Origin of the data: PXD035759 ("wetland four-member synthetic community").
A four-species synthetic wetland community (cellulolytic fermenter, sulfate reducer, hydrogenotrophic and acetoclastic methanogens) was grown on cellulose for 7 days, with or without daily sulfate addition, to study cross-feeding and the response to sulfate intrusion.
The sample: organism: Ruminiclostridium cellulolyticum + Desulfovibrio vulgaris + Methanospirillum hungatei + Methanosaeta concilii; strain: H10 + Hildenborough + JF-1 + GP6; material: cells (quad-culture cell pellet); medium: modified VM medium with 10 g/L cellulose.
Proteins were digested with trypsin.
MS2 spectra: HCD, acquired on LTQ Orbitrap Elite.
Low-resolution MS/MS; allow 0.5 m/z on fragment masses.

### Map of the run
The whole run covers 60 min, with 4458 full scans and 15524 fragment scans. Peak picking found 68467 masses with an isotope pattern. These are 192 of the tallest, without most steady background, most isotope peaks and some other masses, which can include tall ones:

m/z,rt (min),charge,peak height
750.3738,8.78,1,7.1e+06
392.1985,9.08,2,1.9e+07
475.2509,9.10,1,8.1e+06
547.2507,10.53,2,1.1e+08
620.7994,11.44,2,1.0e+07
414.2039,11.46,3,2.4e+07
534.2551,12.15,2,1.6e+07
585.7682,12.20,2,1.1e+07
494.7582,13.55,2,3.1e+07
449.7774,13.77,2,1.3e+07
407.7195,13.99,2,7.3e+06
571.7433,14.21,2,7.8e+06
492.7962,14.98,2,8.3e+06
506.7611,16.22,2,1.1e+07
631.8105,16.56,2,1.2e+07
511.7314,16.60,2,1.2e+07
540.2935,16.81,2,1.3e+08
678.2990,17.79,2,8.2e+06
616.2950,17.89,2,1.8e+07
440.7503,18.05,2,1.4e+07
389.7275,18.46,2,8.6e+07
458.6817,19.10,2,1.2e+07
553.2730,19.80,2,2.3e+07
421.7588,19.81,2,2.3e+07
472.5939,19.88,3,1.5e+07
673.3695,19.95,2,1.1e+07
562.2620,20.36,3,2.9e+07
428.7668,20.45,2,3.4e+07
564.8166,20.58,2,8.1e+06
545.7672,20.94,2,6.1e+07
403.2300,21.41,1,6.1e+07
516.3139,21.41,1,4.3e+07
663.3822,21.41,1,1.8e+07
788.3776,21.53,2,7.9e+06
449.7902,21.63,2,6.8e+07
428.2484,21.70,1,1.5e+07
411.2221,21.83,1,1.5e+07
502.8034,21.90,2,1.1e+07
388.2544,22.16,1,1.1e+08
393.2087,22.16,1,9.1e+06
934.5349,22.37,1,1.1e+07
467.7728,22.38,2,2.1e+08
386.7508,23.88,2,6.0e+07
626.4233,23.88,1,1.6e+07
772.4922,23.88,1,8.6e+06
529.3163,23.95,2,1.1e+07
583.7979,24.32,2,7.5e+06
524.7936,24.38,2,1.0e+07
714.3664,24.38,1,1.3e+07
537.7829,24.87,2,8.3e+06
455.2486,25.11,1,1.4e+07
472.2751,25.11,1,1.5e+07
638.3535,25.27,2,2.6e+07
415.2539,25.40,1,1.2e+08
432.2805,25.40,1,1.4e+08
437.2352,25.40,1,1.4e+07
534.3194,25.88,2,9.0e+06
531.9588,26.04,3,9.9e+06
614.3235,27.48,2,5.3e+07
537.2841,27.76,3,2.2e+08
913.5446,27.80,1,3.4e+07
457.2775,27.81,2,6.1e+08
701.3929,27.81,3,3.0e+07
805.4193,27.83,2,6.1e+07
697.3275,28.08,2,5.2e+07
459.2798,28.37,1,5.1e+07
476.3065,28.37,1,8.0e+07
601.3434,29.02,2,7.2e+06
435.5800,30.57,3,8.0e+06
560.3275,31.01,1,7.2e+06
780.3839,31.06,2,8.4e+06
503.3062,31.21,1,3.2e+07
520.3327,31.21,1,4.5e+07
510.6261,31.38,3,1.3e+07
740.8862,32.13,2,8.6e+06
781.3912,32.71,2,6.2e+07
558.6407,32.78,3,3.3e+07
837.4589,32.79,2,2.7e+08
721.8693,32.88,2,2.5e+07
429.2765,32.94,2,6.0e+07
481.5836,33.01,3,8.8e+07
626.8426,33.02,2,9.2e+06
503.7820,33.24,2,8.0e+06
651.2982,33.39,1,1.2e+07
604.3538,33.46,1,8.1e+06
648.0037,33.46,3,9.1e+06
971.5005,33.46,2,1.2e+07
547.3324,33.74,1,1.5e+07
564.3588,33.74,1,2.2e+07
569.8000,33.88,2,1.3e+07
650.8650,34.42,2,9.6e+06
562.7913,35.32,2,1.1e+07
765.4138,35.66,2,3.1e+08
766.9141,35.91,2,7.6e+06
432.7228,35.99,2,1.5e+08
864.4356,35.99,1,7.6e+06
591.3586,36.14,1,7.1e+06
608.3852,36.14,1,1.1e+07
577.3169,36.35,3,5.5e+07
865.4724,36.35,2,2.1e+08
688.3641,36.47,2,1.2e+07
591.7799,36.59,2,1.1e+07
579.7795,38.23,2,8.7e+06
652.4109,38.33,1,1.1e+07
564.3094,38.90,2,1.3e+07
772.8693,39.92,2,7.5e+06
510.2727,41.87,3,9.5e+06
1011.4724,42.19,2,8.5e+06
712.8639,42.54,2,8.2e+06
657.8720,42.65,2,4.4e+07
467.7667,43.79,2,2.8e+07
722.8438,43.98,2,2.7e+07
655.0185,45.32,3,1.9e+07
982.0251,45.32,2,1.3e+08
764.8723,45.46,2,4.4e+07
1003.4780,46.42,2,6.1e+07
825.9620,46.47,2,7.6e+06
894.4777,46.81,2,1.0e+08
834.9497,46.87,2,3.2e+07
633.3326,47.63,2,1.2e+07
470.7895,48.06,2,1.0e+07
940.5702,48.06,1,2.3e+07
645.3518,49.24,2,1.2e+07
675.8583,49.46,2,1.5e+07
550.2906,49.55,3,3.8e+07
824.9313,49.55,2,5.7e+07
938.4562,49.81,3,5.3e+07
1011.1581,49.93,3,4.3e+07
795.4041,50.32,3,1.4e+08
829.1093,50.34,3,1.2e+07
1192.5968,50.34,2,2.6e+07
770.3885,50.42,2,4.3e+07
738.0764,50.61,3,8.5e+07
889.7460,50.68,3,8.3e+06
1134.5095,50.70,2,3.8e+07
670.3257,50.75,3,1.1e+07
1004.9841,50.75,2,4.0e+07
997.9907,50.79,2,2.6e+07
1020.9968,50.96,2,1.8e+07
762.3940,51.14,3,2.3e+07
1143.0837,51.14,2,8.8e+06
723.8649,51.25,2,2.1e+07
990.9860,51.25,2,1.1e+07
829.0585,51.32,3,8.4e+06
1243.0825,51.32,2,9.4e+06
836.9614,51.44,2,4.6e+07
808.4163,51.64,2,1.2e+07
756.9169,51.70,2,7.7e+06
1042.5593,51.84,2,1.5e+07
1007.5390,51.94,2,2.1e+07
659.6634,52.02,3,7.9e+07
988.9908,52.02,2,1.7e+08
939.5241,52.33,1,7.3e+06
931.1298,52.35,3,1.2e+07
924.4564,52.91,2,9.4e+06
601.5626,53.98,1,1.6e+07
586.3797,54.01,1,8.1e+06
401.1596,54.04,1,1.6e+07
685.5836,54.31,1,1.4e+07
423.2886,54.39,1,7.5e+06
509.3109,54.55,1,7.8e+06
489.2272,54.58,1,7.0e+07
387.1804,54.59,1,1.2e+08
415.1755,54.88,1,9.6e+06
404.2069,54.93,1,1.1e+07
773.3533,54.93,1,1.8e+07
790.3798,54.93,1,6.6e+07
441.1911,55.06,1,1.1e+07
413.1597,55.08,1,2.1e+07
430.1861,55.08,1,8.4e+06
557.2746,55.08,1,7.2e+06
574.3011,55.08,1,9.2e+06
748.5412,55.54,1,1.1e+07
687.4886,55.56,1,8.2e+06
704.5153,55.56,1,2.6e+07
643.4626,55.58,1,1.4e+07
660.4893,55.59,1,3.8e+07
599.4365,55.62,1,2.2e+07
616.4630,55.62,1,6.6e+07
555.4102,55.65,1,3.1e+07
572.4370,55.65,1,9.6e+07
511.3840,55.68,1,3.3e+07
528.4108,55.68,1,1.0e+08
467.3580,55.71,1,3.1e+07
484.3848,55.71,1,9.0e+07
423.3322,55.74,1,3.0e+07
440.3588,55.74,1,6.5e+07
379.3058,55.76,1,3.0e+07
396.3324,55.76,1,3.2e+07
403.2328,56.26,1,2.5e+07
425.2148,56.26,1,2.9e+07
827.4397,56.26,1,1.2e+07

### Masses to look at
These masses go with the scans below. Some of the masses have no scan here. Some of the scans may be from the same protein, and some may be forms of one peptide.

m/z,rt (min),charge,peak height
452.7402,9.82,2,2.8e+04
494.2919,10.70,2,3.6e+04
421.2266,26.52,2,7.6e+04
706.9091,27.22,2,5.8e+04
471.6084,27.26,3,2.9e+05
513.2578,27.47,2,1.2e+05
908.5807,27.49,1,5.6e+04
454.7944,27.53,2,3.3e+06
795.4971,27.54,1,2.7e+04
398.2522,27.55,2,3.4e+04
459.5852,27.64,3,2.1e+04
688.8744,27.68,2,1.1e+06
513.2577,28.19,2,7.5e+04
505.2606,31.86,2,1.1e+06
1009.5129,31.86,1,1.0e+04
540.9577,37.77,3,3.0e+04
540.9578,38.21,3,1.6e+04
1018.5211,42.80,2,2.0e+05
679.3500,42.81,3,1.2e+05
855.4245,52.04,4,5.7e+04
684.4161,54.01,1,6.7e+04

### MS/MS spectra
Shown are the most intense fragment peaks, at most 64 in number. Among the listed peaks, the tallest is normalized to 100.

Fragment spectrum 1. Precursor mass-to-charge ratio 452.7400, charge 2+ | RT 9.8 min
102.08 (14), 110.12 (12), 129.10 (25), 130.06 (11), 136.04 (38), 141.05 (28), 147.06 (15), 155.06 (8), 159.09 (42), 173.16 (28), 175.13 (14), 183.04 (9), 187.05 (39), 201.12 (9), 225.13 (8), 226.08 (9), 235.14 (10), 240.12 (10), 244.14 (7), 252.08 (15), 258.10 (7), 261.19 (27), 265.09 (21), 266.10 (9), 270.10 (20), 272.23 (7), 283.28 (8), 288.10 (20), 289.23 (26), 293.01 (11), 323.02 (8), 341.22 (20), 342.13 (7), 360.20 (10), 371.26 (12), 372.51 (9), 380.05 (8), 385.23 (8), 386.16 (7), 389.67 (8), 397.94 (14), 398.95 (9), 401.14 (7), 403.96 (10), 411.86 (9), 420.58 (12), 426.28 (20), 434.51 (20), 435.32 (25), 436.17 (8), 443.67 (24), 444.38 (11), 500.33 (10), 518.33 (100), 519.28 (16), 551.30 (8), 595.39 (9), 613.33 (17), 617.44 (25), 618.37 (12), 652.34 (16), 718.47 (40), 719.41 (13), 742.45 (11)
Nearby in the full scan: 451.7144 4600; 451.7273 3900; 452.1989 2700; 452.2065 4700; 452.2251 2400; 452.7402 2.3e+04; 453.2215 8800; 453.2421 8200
Peptide candidates:
- GETVGTVNK, probability 0.99
Source protein: ABC transporter related (Ccel_1407, B8I1G3)
Marked peaks:
102.08 14 ?
110.12 12 ?
129.10 25 y1-H2O
130.06 11 ?
136.04 38 ?
141.05 28 ?
147.06 15 y1
155.06 8 ?
159.09 42 a2
173.16 28 ?
175.13 14 ?
183.04 9 ?
187.05 39 b2
201.12 9 ?
225.13 8 ?
226.08 9 ?
235.14 10 ?
240.12 10 ?
244.14 7 y2-NH3
252.08 15 ?
258.10 7 ?
261.19 27 y2
265.09 21 ?
266.10 9 ?
270.10 20 b3-H2O
272.23 7 ?
283.28 8 ?
288.10 20 b3
289.23 26 ?
293.01 11 ?
323.02 8 ?
341.22 20 ?
342.13 7 ?
360.20 10 y3
371.26 12 ?
372.51 9 ?
380.05 8 ?
385.23 8 ?
386.16 7 ?
389.67 8 ?
397.94 14 ?
398.95 9 ?
401.14 7 ?
403.96 10 ?
411.86 9 ?
420.58 12 ?
426.28 20 b5-H2O
434.51 20 ?
435.32 25 ?
436.17 8 ?
443.67 24 p-H2O(2+)
444.38 11 ?
500.33 10 y5-H2O
518.33 100 y5
519.28 16 y5 M+1
551.30 8 ?
595.39 9 ?
613.33 17 ?
617.44 25 y6
618.37 12 y6 M+1
652.34 16 ?
718.47 40 y7
719.41 13 y7 M+1
742.45 11 ?

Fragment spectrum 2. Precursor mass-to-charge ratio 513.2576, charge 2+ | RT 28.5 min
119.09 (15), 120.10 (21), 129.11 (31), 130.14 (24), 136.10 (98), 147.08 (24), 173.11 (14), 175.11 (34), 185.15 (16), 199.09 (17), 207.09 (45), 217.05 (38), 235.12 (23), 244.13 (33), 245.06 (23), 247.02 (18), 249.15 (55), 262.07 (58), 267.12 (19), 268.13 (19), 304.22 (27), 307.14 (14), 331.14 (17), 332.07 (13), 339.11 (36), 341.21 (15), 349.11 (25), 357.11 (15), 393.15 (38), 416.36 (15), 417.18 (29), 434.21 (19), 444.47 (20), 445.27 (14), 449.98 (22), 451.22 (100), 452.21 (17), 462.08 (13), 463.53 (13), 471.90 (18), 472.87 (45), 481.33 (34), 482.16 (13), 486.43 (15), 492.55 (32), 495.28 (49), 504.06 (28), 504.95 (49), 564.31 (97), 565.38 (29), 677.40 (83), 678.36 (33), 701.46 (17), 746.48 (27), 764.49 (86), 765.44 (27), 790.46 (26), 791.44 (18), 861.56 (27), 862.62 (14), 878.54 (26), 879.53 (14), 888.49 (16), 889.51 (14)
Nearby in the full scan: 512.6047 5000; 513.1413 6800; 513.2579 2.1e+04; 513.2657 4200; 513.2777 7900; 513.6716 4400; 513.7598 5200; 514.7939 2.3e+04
Peptide candidates:
- M[Oxidation]NSLLFER, probability 0.99
Source protein: Uncharacterized protein (Ccel_2072, B8I3Y4)
Marked peaks:
119.09 15 ?
120.10 21 Imm-F
129.11 31 ?
130.14 24 ?
136.10 98 ?
147.08 24 ?
173.11 14 ?
175.11 34 y1
185.15 16 ?
199.09 17 ?
207.09 45 ?
217.05 38 ?
235.12 23 ?
244.13 33 b2-H2O
245.06 23 ?
247.02 18 ?
249.15 55 ?
262.07 58 b2
267.12 19 ?
268.13 19 ?
304.22 27 y2
307.14 14 ?
331.14 17 b3-H2O
332.07 13 ?
339.11 36 y5(2+)
341.21 15 ?
349.11 25 b3
357.11 15 ?
393.15 38 ?
416.36 15 ?
417.18 29 ?
434.21 19 y3-NH3 or a4
444.47 20 ?
445.27 14 ?
449.98 22 ?
451.22 100 y3
452.21 17 y3 M+1
462.08 13 ?
463.53 13 ?
471.90 18 ?
472.87 45 ?
481.33 34 ?
482.16 13 ?
486.43 15 ?
492.55 32 ?
495.28 49 ?
504.06 28 ?
504.95 49 ?
564.31 97 y4
565.38 29 y4 M+1
677.40 83 y5
678.36 33 y5 M+1
701.46 17 ?
746.48 27 ?
764.49 86 y6
765.44 27 y6 M+1
790.46 26 ?
791.44 18 ?
861.56 27 ?
862.62 14 ?
878.54 26 y7
879.53 14 y7 M+1
888.49 16 ?
889.51 14 ?

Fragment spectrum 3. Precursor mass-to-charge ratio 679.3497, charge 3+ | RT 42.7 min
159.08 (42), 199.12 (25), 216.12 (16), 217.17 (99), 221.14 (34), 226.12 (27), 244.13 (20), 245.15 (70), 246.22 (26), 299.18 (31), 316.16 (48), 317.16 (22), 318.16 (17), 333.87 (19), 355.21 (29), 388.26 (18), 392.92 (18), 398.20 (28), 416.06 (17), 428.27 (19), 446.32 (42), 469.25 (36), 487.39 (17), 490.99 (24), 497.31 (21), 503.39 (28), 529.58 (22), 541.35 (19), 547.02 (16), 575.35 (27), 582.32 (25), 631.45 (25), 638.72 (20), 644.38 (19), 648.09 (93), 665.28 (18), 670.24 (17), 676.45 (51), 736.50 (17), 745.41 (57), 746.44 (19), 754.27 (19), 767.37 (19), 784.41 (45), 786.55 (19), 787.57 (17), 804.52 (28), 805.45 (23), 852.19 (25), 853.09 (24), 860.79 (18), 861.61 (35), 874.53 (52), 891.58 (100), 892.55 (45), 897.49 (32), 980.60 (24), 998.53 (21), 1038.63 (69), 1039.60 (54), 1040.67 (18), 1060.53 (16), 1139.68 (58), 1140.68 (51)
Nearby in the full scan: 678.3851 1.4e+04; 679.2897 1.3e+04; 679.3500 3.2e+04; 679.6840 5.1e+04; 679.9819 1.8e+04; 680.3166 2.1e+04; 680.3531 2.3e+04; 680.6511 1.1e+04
Peptide candidates:
- MLAPQENITFSQTESIVK, probability 0.99
Source protein: Beta-xylanase (Ccel_2320, B8I5C0)
Marked peaks:
159.08 42 ?
199.12 25 ?
216.12 16 ?
217.17 99 a2
221.14 34 ?
226.12 27 ?
244.13 20 ?
245.15 70 b2
246.22 26 y2
299.18 31 ?
316.16 48 b3
317.16 22 ?
318.16 17 ?
333.87 19 ?
355.21 29 ?
388.26 18 ?
392.92 18 ?
398.20 28 ?
416.06 17 ?
428.27 19 ?
446.32 42 y4
469.25 36 ?
487.39 17 ?
490.99 24 b9-H2O(2+)
497.31 21 ?
503.39 28 ?
529.58 22 ?
541.35 19 b5
547.02 16 ?
575.35 27 y5
582.32 25 ?
631.45 25 ?
638.72 20 ?
644.38 19 ?
648.09 93 ?
665.28 18 ?
670.24 17 b6
676.45 51 y6
736.50 17 ?
745.41 57 ?
746.44 19 ?
754.27 19 ?
767.37 19 b7-NH3
784.41 45 b7
786.55 19 ?
787.57 17 ?
804.52 28 y7
805.45 23 ?
852.19 25 ?
853.09 24 ?
860.79 18 ?
861.61 35 ?
874.53 52 y8-NH3
891.58 100 y8
892.55 45 y8 M+1
897.49 32 b8
980.60 24 ?
998.53 21 b9
1038.63 69 y9
1039.60 54 y9 M+1
1040.67 18 ?
1060.53 16 ?
1139.68 58 y10
1140.68 51 y10 M+1

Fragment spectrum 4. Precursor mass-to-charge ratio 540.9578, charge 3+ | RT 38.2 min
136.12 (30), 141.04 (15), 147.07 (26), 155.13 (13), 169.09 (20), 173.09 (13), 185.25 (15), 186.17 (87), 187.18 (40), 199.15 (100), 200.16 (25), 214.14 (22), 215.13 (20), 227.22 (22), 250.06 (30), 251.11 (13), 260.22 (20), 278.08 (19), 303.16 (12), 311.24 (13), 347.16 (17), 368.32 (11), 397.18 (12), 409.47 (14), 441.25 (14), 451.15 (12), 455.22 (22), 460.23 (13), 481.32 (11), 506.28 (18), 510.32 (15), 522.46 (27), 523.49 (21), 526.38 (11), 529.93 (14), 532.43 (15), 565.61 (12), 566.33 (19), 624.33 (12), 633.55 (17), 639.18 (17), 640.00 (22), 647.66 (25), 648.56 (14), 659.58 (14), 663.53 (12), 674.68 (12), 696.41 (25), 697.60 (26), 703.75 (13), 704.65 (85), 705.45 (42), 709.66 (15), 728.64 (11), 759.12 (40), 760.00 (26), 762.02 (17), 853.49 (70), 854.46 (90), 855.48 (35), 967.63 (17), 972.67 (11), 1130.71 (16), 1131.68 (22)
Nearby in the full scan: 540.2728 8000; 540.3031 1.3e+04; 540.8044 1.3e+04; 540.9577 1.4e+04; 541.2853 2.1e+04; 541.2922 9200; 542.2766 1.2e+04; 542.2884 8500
Peptide candidates:
- NVNYSADEINKILK, probability 0.99
Source protein: Beta-xylanase (Ccel_2320, B8I5C0)
Marked peaks:
136.12 30 Imm-Y
141.04 15 ?
147.07 26 y1
155.13 13 ?
169.09 20 ?
173.09 13 ?
185.25 15 ?
186.17 87 a2
187.18 40 ?
199.15 100 ?
200.16 25 ?
214.14 22 b2
215.13 20 ?
227.22 22 ?
250.06 30 ?
251.11 13 ?
260.22 20 y2
278.08 19 ?
303.16 12 ?
311.24 13 b3-NH3
347.16 17 ?
368.32 11 ?
397.18 12 ?
409.47 14 ?
441.25 14 ?
451.15 12 ?
455.22 22 ?
460.23 13 ?
481.32 11 ?
506.28 18 ?
510.32 15 ?
522.46 27 y9(2+)
523.49 21 ?
526.38 11 ?
529.93 14 ?
532.43 15 ?
565.61 12 ?
566.33 19 ?
624.33 12 ?
633.55 17 ?
639.18 17 ?
640.00 22 ?
647.66 25 y11(2+)
648.56 14 ?
659.58 14 ?
663.53 12 ?
674.68 12 ?
696.41 25 ?
697.60 26 ?
703.75 13 ?
704.65 85 y12(2+)
705.45 42 ?
709.66 15 ?
728.64 11 y6
759.12 40 ?
760.00 26 ?
762.02 17 ?
853.49 70 ?
854.46 90 ?
855.48 35 ?
967.63 17 ?
972.67 11 y8
1130.71 16 y10
1131.68 22 ?

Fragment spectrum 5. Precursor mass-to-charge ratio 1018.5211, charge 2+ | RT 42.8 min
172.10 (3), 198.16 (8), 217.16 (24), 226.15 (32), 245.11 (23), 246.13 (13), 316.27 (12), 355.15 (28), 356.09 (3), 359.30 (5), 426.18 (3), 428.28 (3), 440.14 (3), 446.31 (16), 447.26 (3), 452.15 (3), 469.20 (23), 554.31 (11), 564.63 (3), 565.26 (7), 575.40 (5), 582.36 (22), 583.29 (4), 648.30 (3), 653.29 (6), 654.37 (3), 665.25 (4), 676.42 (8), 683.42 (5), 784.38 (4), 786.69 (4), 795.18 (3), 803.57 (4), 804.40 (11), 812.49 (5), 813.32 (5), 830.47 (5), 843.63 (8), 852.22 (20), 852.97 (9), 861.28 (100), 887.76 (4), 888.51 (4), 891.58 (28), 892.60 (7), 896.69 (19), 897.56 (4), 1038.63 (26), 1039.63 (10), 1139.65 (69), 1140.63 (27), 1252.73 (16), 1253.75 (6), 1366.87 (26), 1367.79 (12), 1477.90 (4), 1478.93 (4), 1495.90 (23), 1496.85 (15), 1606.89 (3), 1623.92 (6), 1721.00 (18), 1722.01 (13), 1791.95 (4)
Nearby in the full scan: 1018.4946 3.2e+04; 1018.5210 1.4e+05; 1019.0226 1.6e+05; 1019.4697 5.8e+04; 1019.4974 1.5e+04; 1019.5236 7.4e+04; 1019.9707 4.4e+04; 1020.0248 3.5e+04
The same neutral mass as scan 3, at another charge and at about the same time. The peaks in common include that scan's b7, y4, y5, y6, y7, y8, y9 and y10.
Peptide candidates:
- MLAPQENITFSQTESIVK, probability 0.99
Source protein: Beta-xylanase (Ccel_2320, B8I5C0)
Marked peaks:
172.10 3 ?
198.16 8 ?
217.16 24 a2
226.15 32 ?
245.11 23 b2
246.13 13 ?
316.27 12 b3
355.15 28 ?
356.09 3 ?
359.30 5 y3
426.18 3 ?
428.28 3 y4-H2O
440.14 3 ?
446.31 16 y4
447.26 3 y4 M+1
452.15 3 ?
469.20 23 ?
554.31 11 ?
564.63 3 ?
565.26 7 ?
575.40 5 y5
582.36 22 ?
583.29 4 ?
648.30 3 ?
653.29 6 b6-NH3
654.37 3 b6-NH3 M+1
665.25 4 ?
676.42 8 y6
683.42 5 ?
784.38 4 b7
786.69 4 ?
795.18 3 ?
803.57 4 y14-H2O(2+)
804.40 11 y7
812.49 5 y14(2+)
813.32 5 ?
830.47 5 ?
843.63 8 ?
852.22 20 y15-H2O(2+)
852.97 9 ?
861.28 100 y15(2+)
887.76 4 ?
888.51 4 ?
891.58 28 y8
892.60 7 y8 M+1
896.69 19 y16(2+)
897.56 4 ?
1038.63 26 y9
1039.63 10 y9 M+1
1139.65 69 y10
1140.63 27 y10 M+1
1252.73 16 y11
1253.75 6 y11 M+1
1366.87 26 y12
1367.79 12 y12 M+1
1477.90 4 y13-H2O
1478.93 4 y13-NH3
1495.90 23 y13
1496.85 15 y13 M+1
1606.89 3 y14-NH3
1623.92 6 y14
1721.00 18 y15
1722.01 13 y15 M+1
1791.95 4 y16

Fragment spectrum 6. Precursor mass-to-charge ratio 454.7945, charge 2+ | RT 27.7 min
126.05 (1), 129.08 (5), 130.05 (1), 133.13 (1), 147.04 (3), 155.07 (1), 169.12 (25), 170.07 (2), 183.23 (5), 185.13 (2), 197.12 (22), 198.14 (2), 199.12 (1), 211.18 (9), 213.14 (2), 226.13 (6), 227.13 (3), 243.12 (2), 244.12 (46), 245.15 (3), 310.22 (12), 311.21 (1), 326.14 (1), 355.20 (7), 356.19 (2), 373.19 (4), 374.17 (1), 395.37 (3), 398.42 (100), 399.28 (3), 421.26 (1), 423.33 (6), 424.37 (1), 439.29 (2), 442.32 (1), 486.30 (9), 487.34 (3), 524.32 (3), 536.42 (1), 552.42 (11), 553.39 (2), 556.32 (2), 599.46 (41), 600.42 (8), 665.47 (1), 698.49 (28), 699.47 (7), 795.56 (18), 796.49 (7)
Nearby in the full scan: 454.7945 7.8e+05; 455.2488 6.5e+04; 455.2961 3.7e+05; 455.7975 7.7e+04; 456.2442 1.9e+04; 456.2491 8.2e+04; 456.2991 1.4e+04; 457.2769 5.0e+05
Peptide candidates:
- IPVIIEPK, probability 0.99
Source protein: Uncharacterized protein (Ccel_2072, B8I3Y4)
Marked peaks:
126.05 1 ?
129.08 5 y1-H2O
130.05 1 ?
133.13 1 ?
147.04 3 y1
155.07 1 ?
169.12 25 ?
170.07 2 ?
183.23 5 a2
185.13 2 ?
197.12 22 ?
198.14 2 ?
199.12 1 ?
211.18 9 b2
213.14 2 ?
226.13 6 y2-H2O
227.13 3 ?
243.12 2 ?
244.12 46 y2
245.15 3 ?
310.22 12 b3
311.21 1 ?
326.14 1 ?
355.20 7 y3-H2O
356.19 2 ?
373.19 4 y3
374.17 1 y3 M+1
395.37 3 a4
398.42 100 y7(2+)
399.28 3 ?
421.26 1 ?
423.33 6 b4
424.37 1 b4 M+1
439.29 2 ?
442.32 1 ?
486.30 9 y4
487.34 3 y4 M+1
524.32 3 ?
536.42 1 b5
552.42 11 ?
553.39 2 ?
556.32 2 ?
599.46 41 y5
600.42 8 y5 M+1
665.47 1 b6
698.49 28 y6
699.47 7 y6 M+1
795.56 18 y7
796.49 7 y7 M+1

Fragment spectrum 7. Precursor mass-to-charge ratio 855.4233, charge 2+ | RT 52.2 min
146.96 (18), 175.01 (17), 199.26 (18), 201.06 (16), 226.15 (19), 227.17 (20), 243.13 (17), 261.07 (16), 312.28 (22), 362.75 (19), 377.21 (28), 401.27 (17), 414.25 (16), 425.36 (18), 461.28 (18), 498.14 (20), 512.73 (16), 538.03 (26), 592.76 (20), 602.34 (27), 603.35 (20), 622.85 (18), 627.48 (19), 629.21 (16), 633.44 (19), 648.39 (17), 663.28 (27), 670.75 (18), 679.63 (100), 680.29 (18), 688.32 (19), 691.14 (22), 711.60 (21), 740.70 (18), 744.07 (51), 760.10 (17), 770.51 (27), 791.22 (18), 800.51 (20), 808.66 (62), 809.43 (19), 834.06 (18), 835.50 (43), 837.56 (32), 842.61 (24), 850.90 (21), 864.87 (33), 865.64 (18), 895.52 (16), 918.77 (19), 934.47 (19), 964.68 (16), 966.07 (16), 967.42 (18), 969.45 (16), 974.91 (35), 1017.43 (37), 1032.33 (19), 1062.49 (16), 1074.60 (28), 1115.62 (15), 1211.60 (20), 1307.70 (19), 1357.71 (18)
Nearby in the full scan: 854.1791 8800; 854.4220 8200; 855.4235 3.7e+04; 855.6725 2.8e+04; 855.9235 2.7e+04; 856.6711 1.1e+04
Peptide candidates: not identified

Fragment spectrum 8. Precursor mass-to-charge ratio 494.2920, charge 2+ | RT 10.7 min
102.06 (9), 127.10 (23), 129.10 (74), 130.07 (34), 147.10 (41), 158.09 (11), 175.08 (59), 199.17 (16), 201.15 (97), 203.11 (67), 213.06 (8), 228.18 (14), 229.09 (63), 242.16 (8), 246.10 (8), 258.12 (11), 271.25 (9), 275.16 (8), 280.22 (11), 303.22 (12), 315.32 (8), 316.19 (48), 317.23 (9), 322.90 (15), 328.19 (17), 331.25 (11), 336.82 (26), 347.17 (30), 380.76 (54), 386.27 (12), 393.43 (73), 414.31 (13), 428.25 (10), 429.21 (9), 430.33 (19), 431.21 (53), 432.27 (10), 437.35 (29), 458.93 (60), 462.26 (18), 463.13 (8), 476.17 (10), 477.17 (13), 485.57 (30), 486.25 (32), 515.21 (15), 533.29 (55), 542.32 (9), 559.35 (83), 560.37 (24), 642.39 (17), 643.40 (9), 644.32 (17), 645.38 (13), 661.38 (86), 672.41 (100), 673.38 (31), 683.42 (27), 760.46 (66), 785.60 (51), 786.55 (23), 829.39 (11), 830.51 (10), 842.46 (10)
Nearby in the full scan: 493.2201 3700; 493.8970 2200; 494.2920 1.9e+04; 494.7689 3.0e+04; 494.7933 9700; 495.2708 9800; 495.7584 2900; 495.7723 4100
Peptide candidates:
- AMIIKQQR, probability 0.99
Source protein: Small ribosomal subunit protein uS14 (rpsZ, B8I7Z2)
Marked peaks:
102.06 9 ?
127.10 23 ?
129.10 74 ?
130.07 34 ?
147.10 41 ?
158.09 11 y1-NH3
175.08 59 a2 or y1
199.17 16 ?
201.15 97 ?
203.11 67 b2
213.06 8 ?
228.18 14 ?
229.09 63 ?
242.16 8 ?
246.10 8 ?
258.12 11 ?
271.25 9 ?
275.16 8 ?
280.22 11 y4(2+)
303.22 12 y2
315.32 8 ?
316.19 48 b3
317.23 9 ?
322.90 15 ?
328.19 17 ?
331.25 11 ?
336.82 26 y5(2+)
347.17 30 ?
380.76 54 ?
386.27 12 ?
393.43 73 y6(2+)
414.31 13 ?
428.25 10 ?
429.21 9 ?
430.33 19 ?
431.21 53 y3
432.27 10 y3 M+1
437.35 29 ?
458.93 60 y7(2+)
462.26 18 ?
463.13 8 ?
476.17 10 ?
477.17 13 ?
485.57 30 p-H2O(2+)
486.25 32 ?
515.21 15 ?
533.29 55 ?
542.32 9 y4-NH3
559.35 83 y4
560.37 24 y4 M+1
642.39 17 ?
643.40 9 ?
644.32 17 ?
645.38 13 ?
661.38 86 ?
672.41 100 y5
673.38 31 y5 M+1
683.42 27 ?
760.46 66 ?
785.60 51 y6
786.55 23 y6 M+1
829.39 11 ?
830.51 10 ?
842.46 10 ?

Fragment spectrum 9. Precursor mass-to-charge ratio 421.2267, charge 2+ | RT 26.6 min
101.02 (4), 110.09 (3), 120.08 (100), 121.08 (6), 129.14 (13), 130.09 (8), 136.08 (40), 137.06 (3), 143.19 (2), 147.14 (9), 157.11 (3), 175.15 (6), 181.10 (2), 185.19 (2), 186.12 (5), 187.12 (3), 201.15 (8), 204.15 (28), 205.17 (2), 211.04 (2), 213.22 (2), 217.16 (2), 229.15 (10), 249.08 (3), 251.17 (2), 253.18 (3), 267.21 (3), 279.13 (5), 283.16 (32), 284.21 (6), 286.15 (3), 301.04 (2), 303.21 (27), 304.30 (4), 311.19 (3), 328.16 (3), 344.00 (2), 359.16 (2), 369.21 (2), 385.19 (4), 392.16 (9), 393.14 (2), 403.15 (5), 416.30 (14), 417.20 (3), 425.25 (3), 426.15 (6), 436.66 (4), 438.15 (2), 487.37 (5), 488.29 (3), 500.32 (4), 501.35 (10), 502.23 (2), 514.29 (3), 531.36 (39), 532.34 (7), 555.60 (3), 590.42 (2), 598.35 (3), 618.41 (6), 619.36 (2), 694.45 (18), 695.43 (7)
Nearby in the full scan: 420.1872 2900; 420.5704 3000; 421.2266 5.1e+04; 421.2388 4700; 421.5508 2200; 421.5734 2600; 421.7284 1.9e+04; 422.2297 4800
Peptide candidates:
- FYDIVGK, probability 0.99
Source protein: DUF2971 domain-containing protein (Ccel_0074, B8I4A8)
Marked peaks:
101.02 4 ?
110.09 3 ?
120.08 100 ?
121.08 6 ?
129.14 13 y1-H2O
130.09 8 ?
136.08 40 Imm-Y
137.06 3 ?
143.19 2 ?
147.14 9 y1
157.11 3 ?
175.15 6 ?
181.10 2 ?
185.19 2 ?
186.12 5 y2-H2O
187.12 3 ?
201.15 8 ?
204.15 28 y2
205.17 2 ?
211.04 2 ?
213.22 2 ?
217.16 2 ?
229.15 10 ?
249.08 3 ?
251.17 2 ?
253.18 3 ?
267.21 3 ?
279.13 5 ?
283.16 32 a2
284.21 6 ?
286.15 3 y3-NH3
301.04 2 ?
303.21 27 y3
304.30 4 ?
311.19 3 b2
328.16 3 ?
344.00 2 ?
359.16 2 ?
369.21 2 ?
385.19 4 ?
392.16 9 ?
393.14 2 ?
403.15 5 ?
416.30 14 y4
417.20 3 y4 M+1
425.25 3 ?
426.15 6 b3
436.66 4 ?
438.15 2 ?
487.37 5 ?
488.29 3 ?
500.32 4 ?
501.35 10 ?
502.23 2 ?
514.29 3 y5-NH3
531.36 39 y5
532.34 7 y5 M+1
555.60 3 ?
590.42 2 ?
598.35 3 ?
618.41 6 ?
619.36 2 ?
694.45 18 y6
695.43 7 ?

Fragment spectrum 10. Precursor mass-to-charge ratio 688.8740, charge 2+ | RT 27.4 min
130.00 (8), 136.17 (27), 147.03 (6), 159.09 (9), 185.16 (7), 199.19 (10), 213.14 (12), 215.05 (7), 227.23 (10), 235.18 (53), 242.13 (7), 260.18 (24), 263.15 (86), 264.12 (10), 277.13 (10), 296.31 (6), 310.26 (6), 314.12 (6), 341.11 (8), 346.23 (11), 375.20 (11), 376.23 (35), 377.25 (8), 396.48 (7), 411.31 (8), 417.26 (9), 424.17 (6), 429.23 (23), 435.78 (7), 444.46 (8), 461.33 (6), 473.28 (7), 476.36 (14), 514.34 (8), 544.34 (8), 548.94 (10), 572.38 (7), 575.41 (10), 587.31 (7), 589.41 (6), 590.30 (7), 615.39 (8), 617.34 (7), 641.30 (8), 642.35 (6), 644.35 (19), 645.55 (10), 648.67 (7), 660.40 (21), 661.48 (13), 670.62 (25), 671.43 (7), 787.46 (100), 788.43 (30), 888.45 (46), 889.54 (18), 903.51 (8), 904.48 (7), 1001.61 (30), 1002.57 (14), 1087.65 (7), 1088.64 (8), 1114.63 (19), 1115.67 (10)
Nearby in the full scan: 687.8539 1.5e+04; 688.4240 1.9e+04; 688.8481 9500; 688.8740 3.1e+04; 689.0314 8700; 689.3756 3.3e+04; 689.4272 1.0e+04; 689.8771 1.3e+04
Peptide candidates:
- VYILTPDSAAAQK, probability 0.99
Source protein: Polyribonucleotide nucleotidyltransferase (pnp, B8I2R5)
Marked peaks:
130.00 8 ?
136.17 27 Imm-Y
147.03 6 y1
159.09 9 ?
185.16 7 ?
199.19 10 ?
213.14 12 ?
215.05 7 ?
227.23 10 ?
235.18 53 a2
242.13 7 ?
260.18 24 ?
263.15 86 b2
264.12 10 ?
277.13 10 ?
296.31 6 ?
310.26 6 ?
314.12 6 ?
341.11 8 ?
346.23 11 y3
375.20 11 ?
376.23 35 b3
377.25 8 b3 M+1
396.48 7 ?
411.31 8 ?
417.26 9 y4
424.17 6 ?
429.23 23 ?
435.78 7 y9-H2O(2+)
444.46 8 ?
461.33 6 a4
473.28 7 ?
476.36 14 ?
514.34 8 ?
544.34 8 ?
548.94 10 y11-H2O(2+)
572.38 7 b5-H2O
575.41 10 y6
587.31 7 ?
589.41 6 ?
590.30 7 b5
615.39 8 ?
617.34 7 ?
641.30 8 ?
642.35 6 ?
644.35 19 ?
645.55 10 ?
648.67 7 ?
660.40 21 ?
661.48 13 ?
670.62 25 ?
671.43 7 ?
787.46 100 y8
788.43 30 y8 M+1
888.45 46 y9
889.54 18 b8
903.51 8 ?
904.48 7 ?
1001.61 30 y10
1002.57 14 y10 M+1
1087.65 7 ?
1088.64 8 ?
1114.63 19 y11
1115.67 10 y11 M+1

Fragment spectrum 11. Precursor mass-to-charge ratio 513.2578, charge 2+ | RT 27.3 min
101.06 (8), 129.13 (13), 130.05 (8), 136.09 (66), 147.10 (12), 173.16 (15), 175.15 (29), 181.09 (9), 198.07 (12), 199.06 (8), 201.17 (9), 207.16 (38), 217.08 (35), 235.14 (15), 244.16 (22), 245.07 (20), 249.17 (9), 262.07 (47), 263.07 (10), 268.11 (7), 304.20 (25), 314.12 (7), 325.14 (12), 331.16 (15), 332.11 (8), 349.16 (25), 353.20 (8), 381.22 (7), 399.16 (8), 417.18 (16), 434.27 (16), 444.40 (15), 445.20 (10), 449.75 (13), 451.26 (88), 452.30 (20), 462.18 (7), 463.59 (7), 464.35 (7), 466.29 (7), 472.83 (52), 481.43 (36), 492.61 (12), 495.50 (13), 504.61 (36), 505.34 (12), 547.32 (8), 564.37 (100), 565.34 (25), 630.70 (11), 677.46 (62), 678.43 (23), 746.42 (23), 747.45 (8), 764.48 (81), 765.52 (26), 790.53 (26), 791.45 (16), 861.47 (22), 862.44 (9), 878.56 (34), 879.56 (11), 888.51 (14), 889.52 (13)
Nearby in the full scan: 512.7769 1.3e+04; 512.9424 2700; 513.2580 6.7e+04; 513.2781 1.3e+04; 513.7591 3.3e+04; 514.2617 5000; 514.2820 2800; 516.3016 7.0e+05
Same precursor as scan 2. Recurring here: scan 2's b3, y1, y2, y3, y4, y5, y6 and y7.
Peptide candidates:
- M[Oxidation]NSLLFER, probability 0.99
Source protein: Uncharacterized protein (Ccel_2072, B8I3Y4)
Marked peaks:
101.06 8 ?
129.13 13 ?
130.05 8 ?
136.09 66 ?
147.10 12 ?
173.16 15 ?
175.15 29 y1
181.09 9 ?
198.07 12 ?
199.06 8 ?
201.17 9 ?
207.16 38 ?
217.08 35 ?
235.14 15 ?
244.16 22 b2-H2O
245.07 20 ?
249.17 9 ?
262.07 47 b2
263.07 10 ?
268.11 7 ?
304.20 25 y2
314.12 7 ?
325.14 12 ?
331.16 15 b3-H2O
332.11 8 ?
349.16 25 b3
353.20 8 ?
381.22 7 ?
399.16 8 ?
417.18 16 ?
434.27 16 y3-NH3 or a4
444.40 15 ?
445.20 10 ?
449.75 13 ?
451.26 88 y3
452.30 20 y3 M+1
462.18 7 b4
463.59 7 ?
464.35 7 ?
466.29 7 ?
472.83 52 ?
481.43 36 ?
492.61 12 ?
495.50 13 ?
504.61 36 p-H2O(2+)
505.34 12 ?
547.32 8 ?
564.37 100 y4
565.34 25 y4 M+1
630.70 11 ?
677.46 62 y5
678.43 23 y5 M+1
746.42 23 y6-H2O
747.45 8 ?
764.48 81 y6
765.52 26 y6 M+1
790.53 26 ?
791.45 16 ?
861.47 22 y7-NH3
862.44 9 y7-NH3 M+1
878.56 34 y7
879.56 11 y7 M+1
888.51 14 ?
889.52 13 ?

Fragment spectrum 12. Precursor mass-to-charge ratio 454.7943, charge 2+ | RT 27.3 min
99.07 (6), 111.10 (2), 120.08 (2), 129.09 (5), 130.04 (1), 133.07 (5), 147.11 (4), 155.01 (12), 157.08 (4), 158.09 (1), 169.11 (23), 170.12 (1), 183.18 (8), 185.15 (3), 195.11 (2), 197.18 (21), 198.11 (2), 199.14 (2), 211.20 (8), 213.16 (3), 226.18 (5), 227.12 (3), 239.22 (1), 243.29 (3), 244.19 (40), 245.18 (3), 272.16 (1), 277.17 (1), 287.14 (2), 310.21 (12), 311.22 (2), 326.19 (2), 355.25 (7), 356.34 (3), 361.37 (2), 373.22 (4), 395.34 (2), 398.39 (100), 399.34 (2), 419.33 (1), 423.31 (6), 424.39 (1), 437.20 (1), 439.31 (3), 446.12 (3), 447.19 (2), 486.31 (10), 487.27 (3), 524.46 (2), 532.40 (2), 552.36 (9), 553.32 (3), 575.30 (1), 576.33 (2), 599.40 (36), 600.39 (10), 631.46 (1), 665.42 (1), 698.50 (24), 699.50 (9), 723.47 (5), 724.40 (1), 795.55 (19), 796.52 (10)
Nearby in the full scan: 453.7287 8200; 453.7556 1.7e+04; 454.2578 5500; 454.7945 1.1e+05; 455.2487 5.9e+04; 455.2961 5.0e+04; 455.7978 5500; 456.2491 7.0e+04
Same precursor as scan 6 and at about the same time. The peaks in common include that scan's y1, y2, y3, y4, y5, y6, y7 and y7(2+).
Peptide candidates:
- IPVIIEPK, probability 0.99
Source protein: Uncharacterized protein (Ccel_2072, B8I3Y4)
Marked peaks:
99.07 6 ?
111.10 2 ?
120.08 2 ?
129.09 5 y1-H2O
130.04 1 ?
133.07 5 ?
147.11 4 y1
155.01 12 ?
157.08 4 ?
158.09 1 ?
169.11 23 ?
170.12 1 ?
183.18 8 a2
185.15 3 ?
195.11 2 ?
197.18 21 ?
198.11 2 ?
199.14 2 ?
211.20 8 b2
213.16 3 ?
226.18 5 y2-H2O
227.12 3 ?
239.22 1 ?
243.29 3 ?
244.19 40 y2
245.18 3 ?
272.16 1 ?
277.17 1 ?
287.14 2 ?
310.21 12 b3
311.22 2 ?
326.19 2 ?
355.25 7 y3-H2O
356.34 3 ?
361.37 2 ?
373.22 4 y3
395.34 2 a4
398.39 100 y7(2+)
399.34 2 ?
419.33 1 ?
423.31 6 b4
424.39 1 b4 M+1
437.20 1 ?
439.31 3 ?
446.12 3 ?
447.19 2 ?
486.31 10 y4
487.27 3 y4 M+1
524.46 2 ?
532.40 2 ?
552.36 9 ?
553.32 3 ?
575.30 1 ?
576.33 2 ?
599.40 36 y5
600.39 10 y5 M+1
631.46 1 ?
665.42 1 b6
698.50 24 y6
699.50 9 y6 M+1
723.47 5 ?
724.40 1 ?
795.55 19 y7
796.52 10 y7 M+1

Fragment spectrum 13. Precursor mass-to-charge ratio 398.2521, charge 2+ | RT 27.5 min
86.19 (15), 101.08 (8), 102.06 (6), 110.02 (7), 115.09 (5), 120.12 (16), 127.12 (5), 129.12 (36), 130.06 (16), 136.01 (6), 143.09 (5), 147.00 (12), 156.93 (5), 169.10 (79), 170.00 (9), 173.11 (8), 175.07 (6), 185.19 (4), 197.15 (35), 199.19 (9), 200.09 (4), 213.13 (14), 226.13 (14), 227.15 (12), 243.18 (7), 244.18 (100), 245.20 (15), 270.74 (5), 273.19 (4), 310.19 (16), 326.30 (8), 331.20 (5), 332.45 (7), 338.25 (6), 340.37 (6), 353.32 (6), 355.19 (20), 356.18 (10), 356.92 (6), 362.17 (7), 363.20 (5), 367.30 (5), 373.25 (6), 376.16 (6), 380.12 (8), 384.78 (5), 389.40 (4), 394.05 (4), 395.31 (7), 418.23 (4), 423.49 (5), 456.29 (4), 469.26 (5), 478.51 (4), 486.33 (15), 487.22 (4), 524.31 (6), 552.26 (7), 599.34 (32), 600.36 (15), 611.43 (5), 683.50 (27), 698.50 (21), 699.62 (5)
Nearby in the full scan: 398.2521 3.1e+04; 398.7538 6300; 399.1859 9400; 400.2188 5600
Against scan 12, this peptide measures about 113.08 Da lighter. The two peak together, so the shorter may have broken off the longer in the ion source. The peaks in common include scan 12's y1, y2, y3, y4, y5 and y6. Shifted by that mass: that scan's b3 to 197.15 (b2 here), b4 to 310.19 (b3 here), b6 to 552.26 (b5 here).
Peptide candidates:
- PVIIEPK, probability 0.99
Source protein: Uncharacterized protein (Ccel_2072, B8I3Y4)
Marked peaks:
86.19 15 Imm-L/I
101.08 8 ?
102.06 6 ?
110.02 7 ?
115.09 5 ?
120.12 16 ?
127.12 5 ?
129.12 36 y1-H2O
130.06 16 ?
136.01 6 ?
143.09 5 ?
147.00 12 y1
156.93 5 ?
169.10 79 a2
170.00 9 ?
173.11 8 ?
175.07 6 ?
185.19 4 ?
197.15 35 b2
199.19 9 ?
200.09 4 ?
213.13 14 ?
226.13 14 y2-H2O
227.15 12 ?
243.18 7 ?
244.18 100 y2
245.20 15 ?
270.74 5 ?
273.19 4 ?
310.19 16 b3
326.30 8 ?
331.20 5 ?
332.45 7 ?
338.25 6 ?
340.37 6 ?
353.32 6 ?
355.19 20 y3-H2O
356.18 10 ?
356.92 6 ?
362.17 7 ?
363.20 5 ?
367.30 5 ?
373.25 6 y3
376.16 6 ?
380.12 8 ?
384.78 5 ?
389.40 4 ?
394.05 4 ?
395.31 7 a4
418.23 4 ?
423.49 5 ?
456.29 4 ?
469.26 5 y4-NH3
478.51 4 ?
486.33 15 y4
487.22 4 y4 M+1
524.31 6 a5
552.26 7 b5
599.34 32 y5
600.36 15 y5 M+1
611.43 5 ?
683.50 27 ?
698.50 21 y6
699.62 5 y6 M+1

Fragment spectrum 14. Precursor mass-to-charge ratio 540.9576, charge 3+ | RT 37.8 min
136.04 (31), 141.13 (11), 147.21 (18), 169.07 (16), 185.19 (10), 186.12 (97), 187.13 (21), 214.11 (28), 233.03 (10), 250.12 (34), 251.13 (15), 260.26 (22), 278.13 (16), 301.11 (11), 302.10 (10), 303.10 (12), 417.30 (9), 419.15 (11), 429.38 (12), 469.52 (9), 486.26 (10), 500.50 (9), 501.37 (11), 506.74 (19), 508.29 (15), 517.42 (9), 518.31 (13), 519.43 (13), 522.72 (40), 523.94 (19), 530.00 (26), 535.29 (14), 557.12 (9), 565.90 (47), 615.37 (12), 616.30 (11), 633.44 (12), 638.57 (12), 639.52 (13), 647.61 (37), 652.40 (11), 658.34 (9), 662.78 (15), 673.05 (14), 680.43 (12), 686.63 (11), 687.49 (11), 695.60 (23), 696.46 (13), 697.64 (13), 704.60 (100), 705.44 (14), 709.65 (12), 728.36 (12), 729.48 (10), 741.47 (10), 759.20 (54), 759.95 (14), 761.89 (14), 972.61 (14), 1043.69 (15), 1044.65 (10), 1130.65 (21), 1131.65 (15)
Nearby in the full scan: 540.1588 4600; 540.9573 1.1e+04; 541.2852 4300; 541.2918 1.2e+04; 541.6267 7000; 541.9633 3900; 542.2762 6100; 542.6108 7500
Same precursor as scan 4 and at about the same time. Shared peaks include scan 4's b2, y1, y2, y8, y9(2+), y10, y11(2+) and y12(2+).
Peptide candidates:
- NVNYSADEINKILK, probability 0.99
Source protein: Beta-xylanase (Ccel_2320, B8I5C0)
Marked peaks:
136.04 31 Imm-Y
141.13 11 ?
147.21 18 y1
169.07 16 ?
185.19 10 ?
186.12 97 a2
187.13 21 ?
214.11 28 b2
233.03 10 ?
250.12 34 ?
251.13 15 ?
260.26 22 y2
278.13 16 ?
301.11 11 ?
302.10 10 ?
303.10 12 ?
417.30 9 ?
419.15 11 ?
429.38 12 y7(2+)
469.52 9 ?
486.26 10 ?
500.50 9 ?
501.37 11 y4
506.74 19 ?
508.29 15 ?
517.42 9 ?
518.31 13 ?
519.43 13 ?
522.72 40 y9(2+)
523.94 19 ?
530.00 26 ?
535.29 14 p-H2O(3+)
557.12 9 ?
565.90 47 y10(2+)
615.37 12 y5
616.30 11 ?
633.44 12 ?
638.57 12 ?
639.52 13 ?
647.61 37 y11(2+)
652.40 11 ?
658.34 9 ?
662.78 15 ?
673.05 14 ?
680.43 12 ?
686.63 11 ?
687.49 11 ?
695.60 23 ?
696.46 13 ?
697.64 13 ?
704.60 100 y12(2+)
705.44 14 ?
709.65 12 ?
728.36 12 ?
729.48 10 ?
741.47 10 ?
759.20 54 ?
759.95 14 ?
761.89 14 ?
972.61 14 y8
1043.69 15 y9
1044.65 10 y9 M+1
1130.65 21 y10
1131.65 15 y10 M+1

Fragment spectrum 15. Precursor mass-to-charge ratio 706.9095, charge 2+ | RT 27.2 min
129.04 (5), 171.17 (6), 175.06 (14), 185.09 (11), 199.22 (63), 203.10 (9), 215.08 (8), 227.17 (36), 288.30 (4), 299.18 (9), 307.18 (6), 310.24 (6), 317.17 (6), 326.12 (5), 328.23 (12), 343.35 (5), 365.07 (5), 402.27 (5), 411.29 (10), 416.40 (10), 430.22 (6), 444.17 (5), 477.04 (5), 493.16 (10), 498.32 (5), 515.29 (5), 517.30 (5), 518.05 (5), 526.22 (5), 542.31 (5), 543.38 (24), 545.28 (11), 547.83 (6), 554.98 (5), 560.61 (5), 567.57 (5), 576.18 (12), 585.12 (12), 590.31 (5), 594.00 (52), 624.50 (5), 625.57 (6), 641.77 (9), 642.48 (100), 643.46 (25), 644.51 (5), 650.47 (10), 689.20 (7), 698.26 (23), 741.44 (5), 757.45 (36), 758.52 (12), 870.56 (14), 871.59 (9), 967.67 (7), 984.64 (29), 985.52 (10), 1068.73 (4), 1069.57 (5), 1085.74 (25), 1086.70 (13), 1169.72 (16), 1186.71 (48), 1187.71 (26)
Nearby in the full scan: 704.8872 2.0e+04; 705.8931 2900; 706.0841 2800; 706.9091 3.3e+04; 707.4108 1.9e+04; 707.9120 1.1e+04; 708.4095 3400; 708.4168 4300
Peptide candidates:
- IITTNIDPEKIR, probability 0.99
Source protein: Polyribonucleotide nucleotidyltransferase (pnp, B8I2R5)
Marked peaks:
129.04 5 ?
171.17 6 ?
175.06 14 y1
185.09 11 ?
199.22 63 a2
203.10 9 ?
215.08 8 ?
227.17 36 b2
288.30 4 y2
299.18 9 ?
307.18 6 ?
310.24 6 b3-H2O
317.17 6 ?
326.12 5 ?
328.23 12 b3
343.35 5 ?
365.07 5 ?
402.27 5 ?
411.29 10 b4-H2O
416.40 10 y3
430.22 6 ?
444.17 5 ?
477.04 5 ?
493.16 10 y8(2+)
498.32 5 ?
515.29 5 a5
517.30 5 ?
518.05 5 ?
526.22 5 b5-NH3
542.31 5 ?
543.38 24 b5
545.28 11 y4
547.83 6 ?
554.98 5 ?
560.61 5 ?
567.57 5 ?
576.18 12 ?
585.12 12 y10-H2O(2+)
590.31 5 ?
594.00 52 y10(2+)
624.50 5 y5-H2O
625.57 6 ?
641.77 9 ?
642.48 100 y5
643.46 25 y5 M+1
644.51 5 ?
650.47 10 y11(2+)
689.20 7 ?
698.26 23 p-H2O(2+)
741.44 5 ?
757.45 36 y6
758.52 12 y6 M+1
870.56 14 y7
871.59 9 y7 M+1
967.67 7 y8-NH3
984.64 29 y8
985.52 10 y8 M+1
1068.73 4 ?
1069.57 5 ?
1085.74 25 y9
1086.70 13 y9 M+1
1169.72 16 y10-NH3
1186.71 48 y10
1187.71 26 y10 M+1

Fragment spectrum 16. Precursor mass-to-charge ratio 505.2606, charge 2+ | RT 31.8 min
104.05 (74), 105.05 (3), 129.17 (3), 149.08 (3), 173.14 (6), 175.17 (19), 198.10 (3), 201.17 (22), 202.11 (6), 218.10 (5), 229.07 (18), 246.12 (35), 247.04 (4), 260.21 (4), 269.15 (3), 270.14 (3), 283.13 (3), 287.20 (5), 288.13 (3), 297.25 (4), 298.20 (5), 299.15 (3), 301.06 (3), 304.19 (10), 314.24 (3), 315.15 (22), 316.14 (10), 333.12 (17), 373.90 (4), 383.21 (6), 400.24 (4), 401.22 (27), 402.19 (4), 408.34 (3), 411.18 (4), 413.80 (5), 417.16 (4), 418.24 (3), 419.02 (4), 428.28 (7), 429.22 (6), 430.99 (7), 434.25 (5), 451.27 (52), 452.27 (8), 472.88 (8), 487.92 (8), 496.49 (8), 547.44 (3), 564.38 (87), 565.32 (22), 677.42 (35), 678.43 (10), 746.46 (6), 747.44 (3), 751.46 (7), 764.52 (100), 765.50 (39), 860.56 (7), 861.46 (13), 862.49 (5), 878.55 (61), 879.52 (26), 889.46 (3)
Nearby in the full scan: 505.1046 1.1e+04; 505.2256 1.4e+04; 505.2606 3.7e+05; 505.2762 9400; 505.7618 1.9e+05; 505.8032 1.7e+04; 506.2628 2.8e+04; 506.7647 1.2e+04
Against scan 2, this peptide measures about 15.99 Da lighter. Shared peaks include scan 2's y1, y2, y3, y4, y5, y6 and y7. Shifted by that mass: scan 2's b2 to 246.12, b3 to 333.12.
Peptide candidates:
- MNSLLFER, probability 0.99
Source protein: Uncharacterized protein (Ccel_2072, B8I3Y4)
Marked peaks:
104.05 74 ?
105.05 3 ?
129.17 3 ?
149.08 3 ?
173.14 6 ?
175.17 19 y1
198.10 3 ?
201.17 22 ?
202.11 6 ?
218.10 5 a2
229.07 18 b2-NH3
246.12 35 b2
247.04 4 ?
260.21 4 ?
269.15 3 ?
270.14 3 ?
283.13 3 ?
287.20 5 y2-NH3
288.13 3 ?
297.25 4 ?
298.20 5 ?
299.15 3 ?
301.06 3 ?
304.19 10 y2
314.24 3 ?
315.15 22 b3-H2O
316.14 10 ?
333.12 17 b3
373.90 4 ?
383.21 6 ?
400.24 4 ?
401.22 27 ?
402.19 4 ?
408.34 3 ?
411.18 4 ?
413.80 5 ?
417.16 4 ?
418.24 3 ?
419.02 4 ?
428.28 7 b4-H2O
429.22 6 ?
430.99 7 ?
434.25 5 y3-NH3
451.27 52 y3
452.27 8 y3 M+1
472.88 8 ?
487.92 8 ?
496.49 8 ?
547.44 3 ?
564.38 87 y4
565.32 22 y4 M+1
677.42 35 y5
678.43 10 y5 M+1
746.46 6 y6-H2O
747.44 3 ?
751.46 7 ?
764.52 100 y6
765.50 39 y6 M+1
860.56 7 y7-H2O
861.46 13 y7-NH3
862.49 5 y7-NH3 M+1
878.55 61 y7
879.52 26 y7 M+1
889.46 3 ?

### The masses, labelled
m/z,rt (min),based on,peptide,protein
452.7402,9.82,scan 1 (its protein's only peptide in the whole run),GETVGTVNK,ABC transporter related (B8I1G3) (rests on one peptide)
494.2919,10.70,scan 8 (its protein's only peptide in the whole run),AMIIKQQR,rpsZ (rests on one peptide)
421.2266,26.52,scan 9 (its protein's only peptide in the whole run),FYDIVGK,DUF2971 domain-containing protein (B8I4A8) (rests on one peptide)
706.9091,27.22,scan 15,IITTNIDPEKIR,pnp
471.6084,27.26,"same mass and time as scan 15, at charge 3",IITTNIDPEKIR,pnp
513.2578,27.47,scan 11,M[Oxidation]NSLLFER,Uncharacterized protein (B8I3Y4)
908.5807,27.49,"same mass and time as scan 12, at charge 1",IPVIIEPK,Uncharacterized protein (B8I3Y4)
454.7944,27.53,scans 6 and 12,IPVIIEPK,Uncharacterized protein (B8I3Y4)
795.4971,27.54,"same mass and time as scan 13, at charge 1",PVIIEPK,Uncharacterized protein (B8I3Y4)
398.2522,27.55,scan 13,PVIIEPK,Uncharacterized protein (B8I3Y4)
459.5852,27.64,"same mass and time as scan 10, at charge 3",VYILTPDSAAAQK,pnp
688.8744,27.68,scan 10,VYILTPDSAAAQK,pnp
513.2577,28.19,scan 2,M[Oxidation]NSLLFER,Uncharacterized protein (B8I3Y4)
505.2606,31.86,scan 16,MNSLLFER,Uncharacterized protein (B8I3Y4)
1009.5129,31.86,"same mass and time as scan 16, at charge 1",MNSLLFER,Uncharacterized protein (B8I3Y4)
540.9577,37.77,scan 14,NVNYSADEINKILK,Beta-xylanase (B8I5C0)
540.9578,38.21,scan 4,NVNYSADEINKILK,Beta-xylanase (B8I5C0)
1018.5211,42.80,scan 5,MLAPQENITFSQTESIVK,Beta-xylanase (B8I5C0)
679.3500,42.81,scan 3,MLAPQENITFSQTESIVK,Beta-xylanase (B8I5C0)
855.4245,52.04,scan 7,unlabelled,-
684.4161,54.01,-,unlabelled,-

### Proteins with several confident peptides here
- Scans 2, 6, 11, 12, 13 and 16: 3 peptides of Uncharacterized protein (Ccel_2072, B8I3Y4). These scans cover residues 1-8 and 35-42 of its 115 residues.
- Scans 3, 4, 5 and 14: 2 peptides of Beta-xylanase (Ccel_2320, B8I5C0). These scans cover residues 983-996 and 1028-1045 of its 1050 residues.
- Scans 10 and 15: 2 peptides of Polyribonucleotide nucleotidyltransferase (pnp, B8I2R5). These scans cover residues 556-567 and 596-608 of its 703 residues.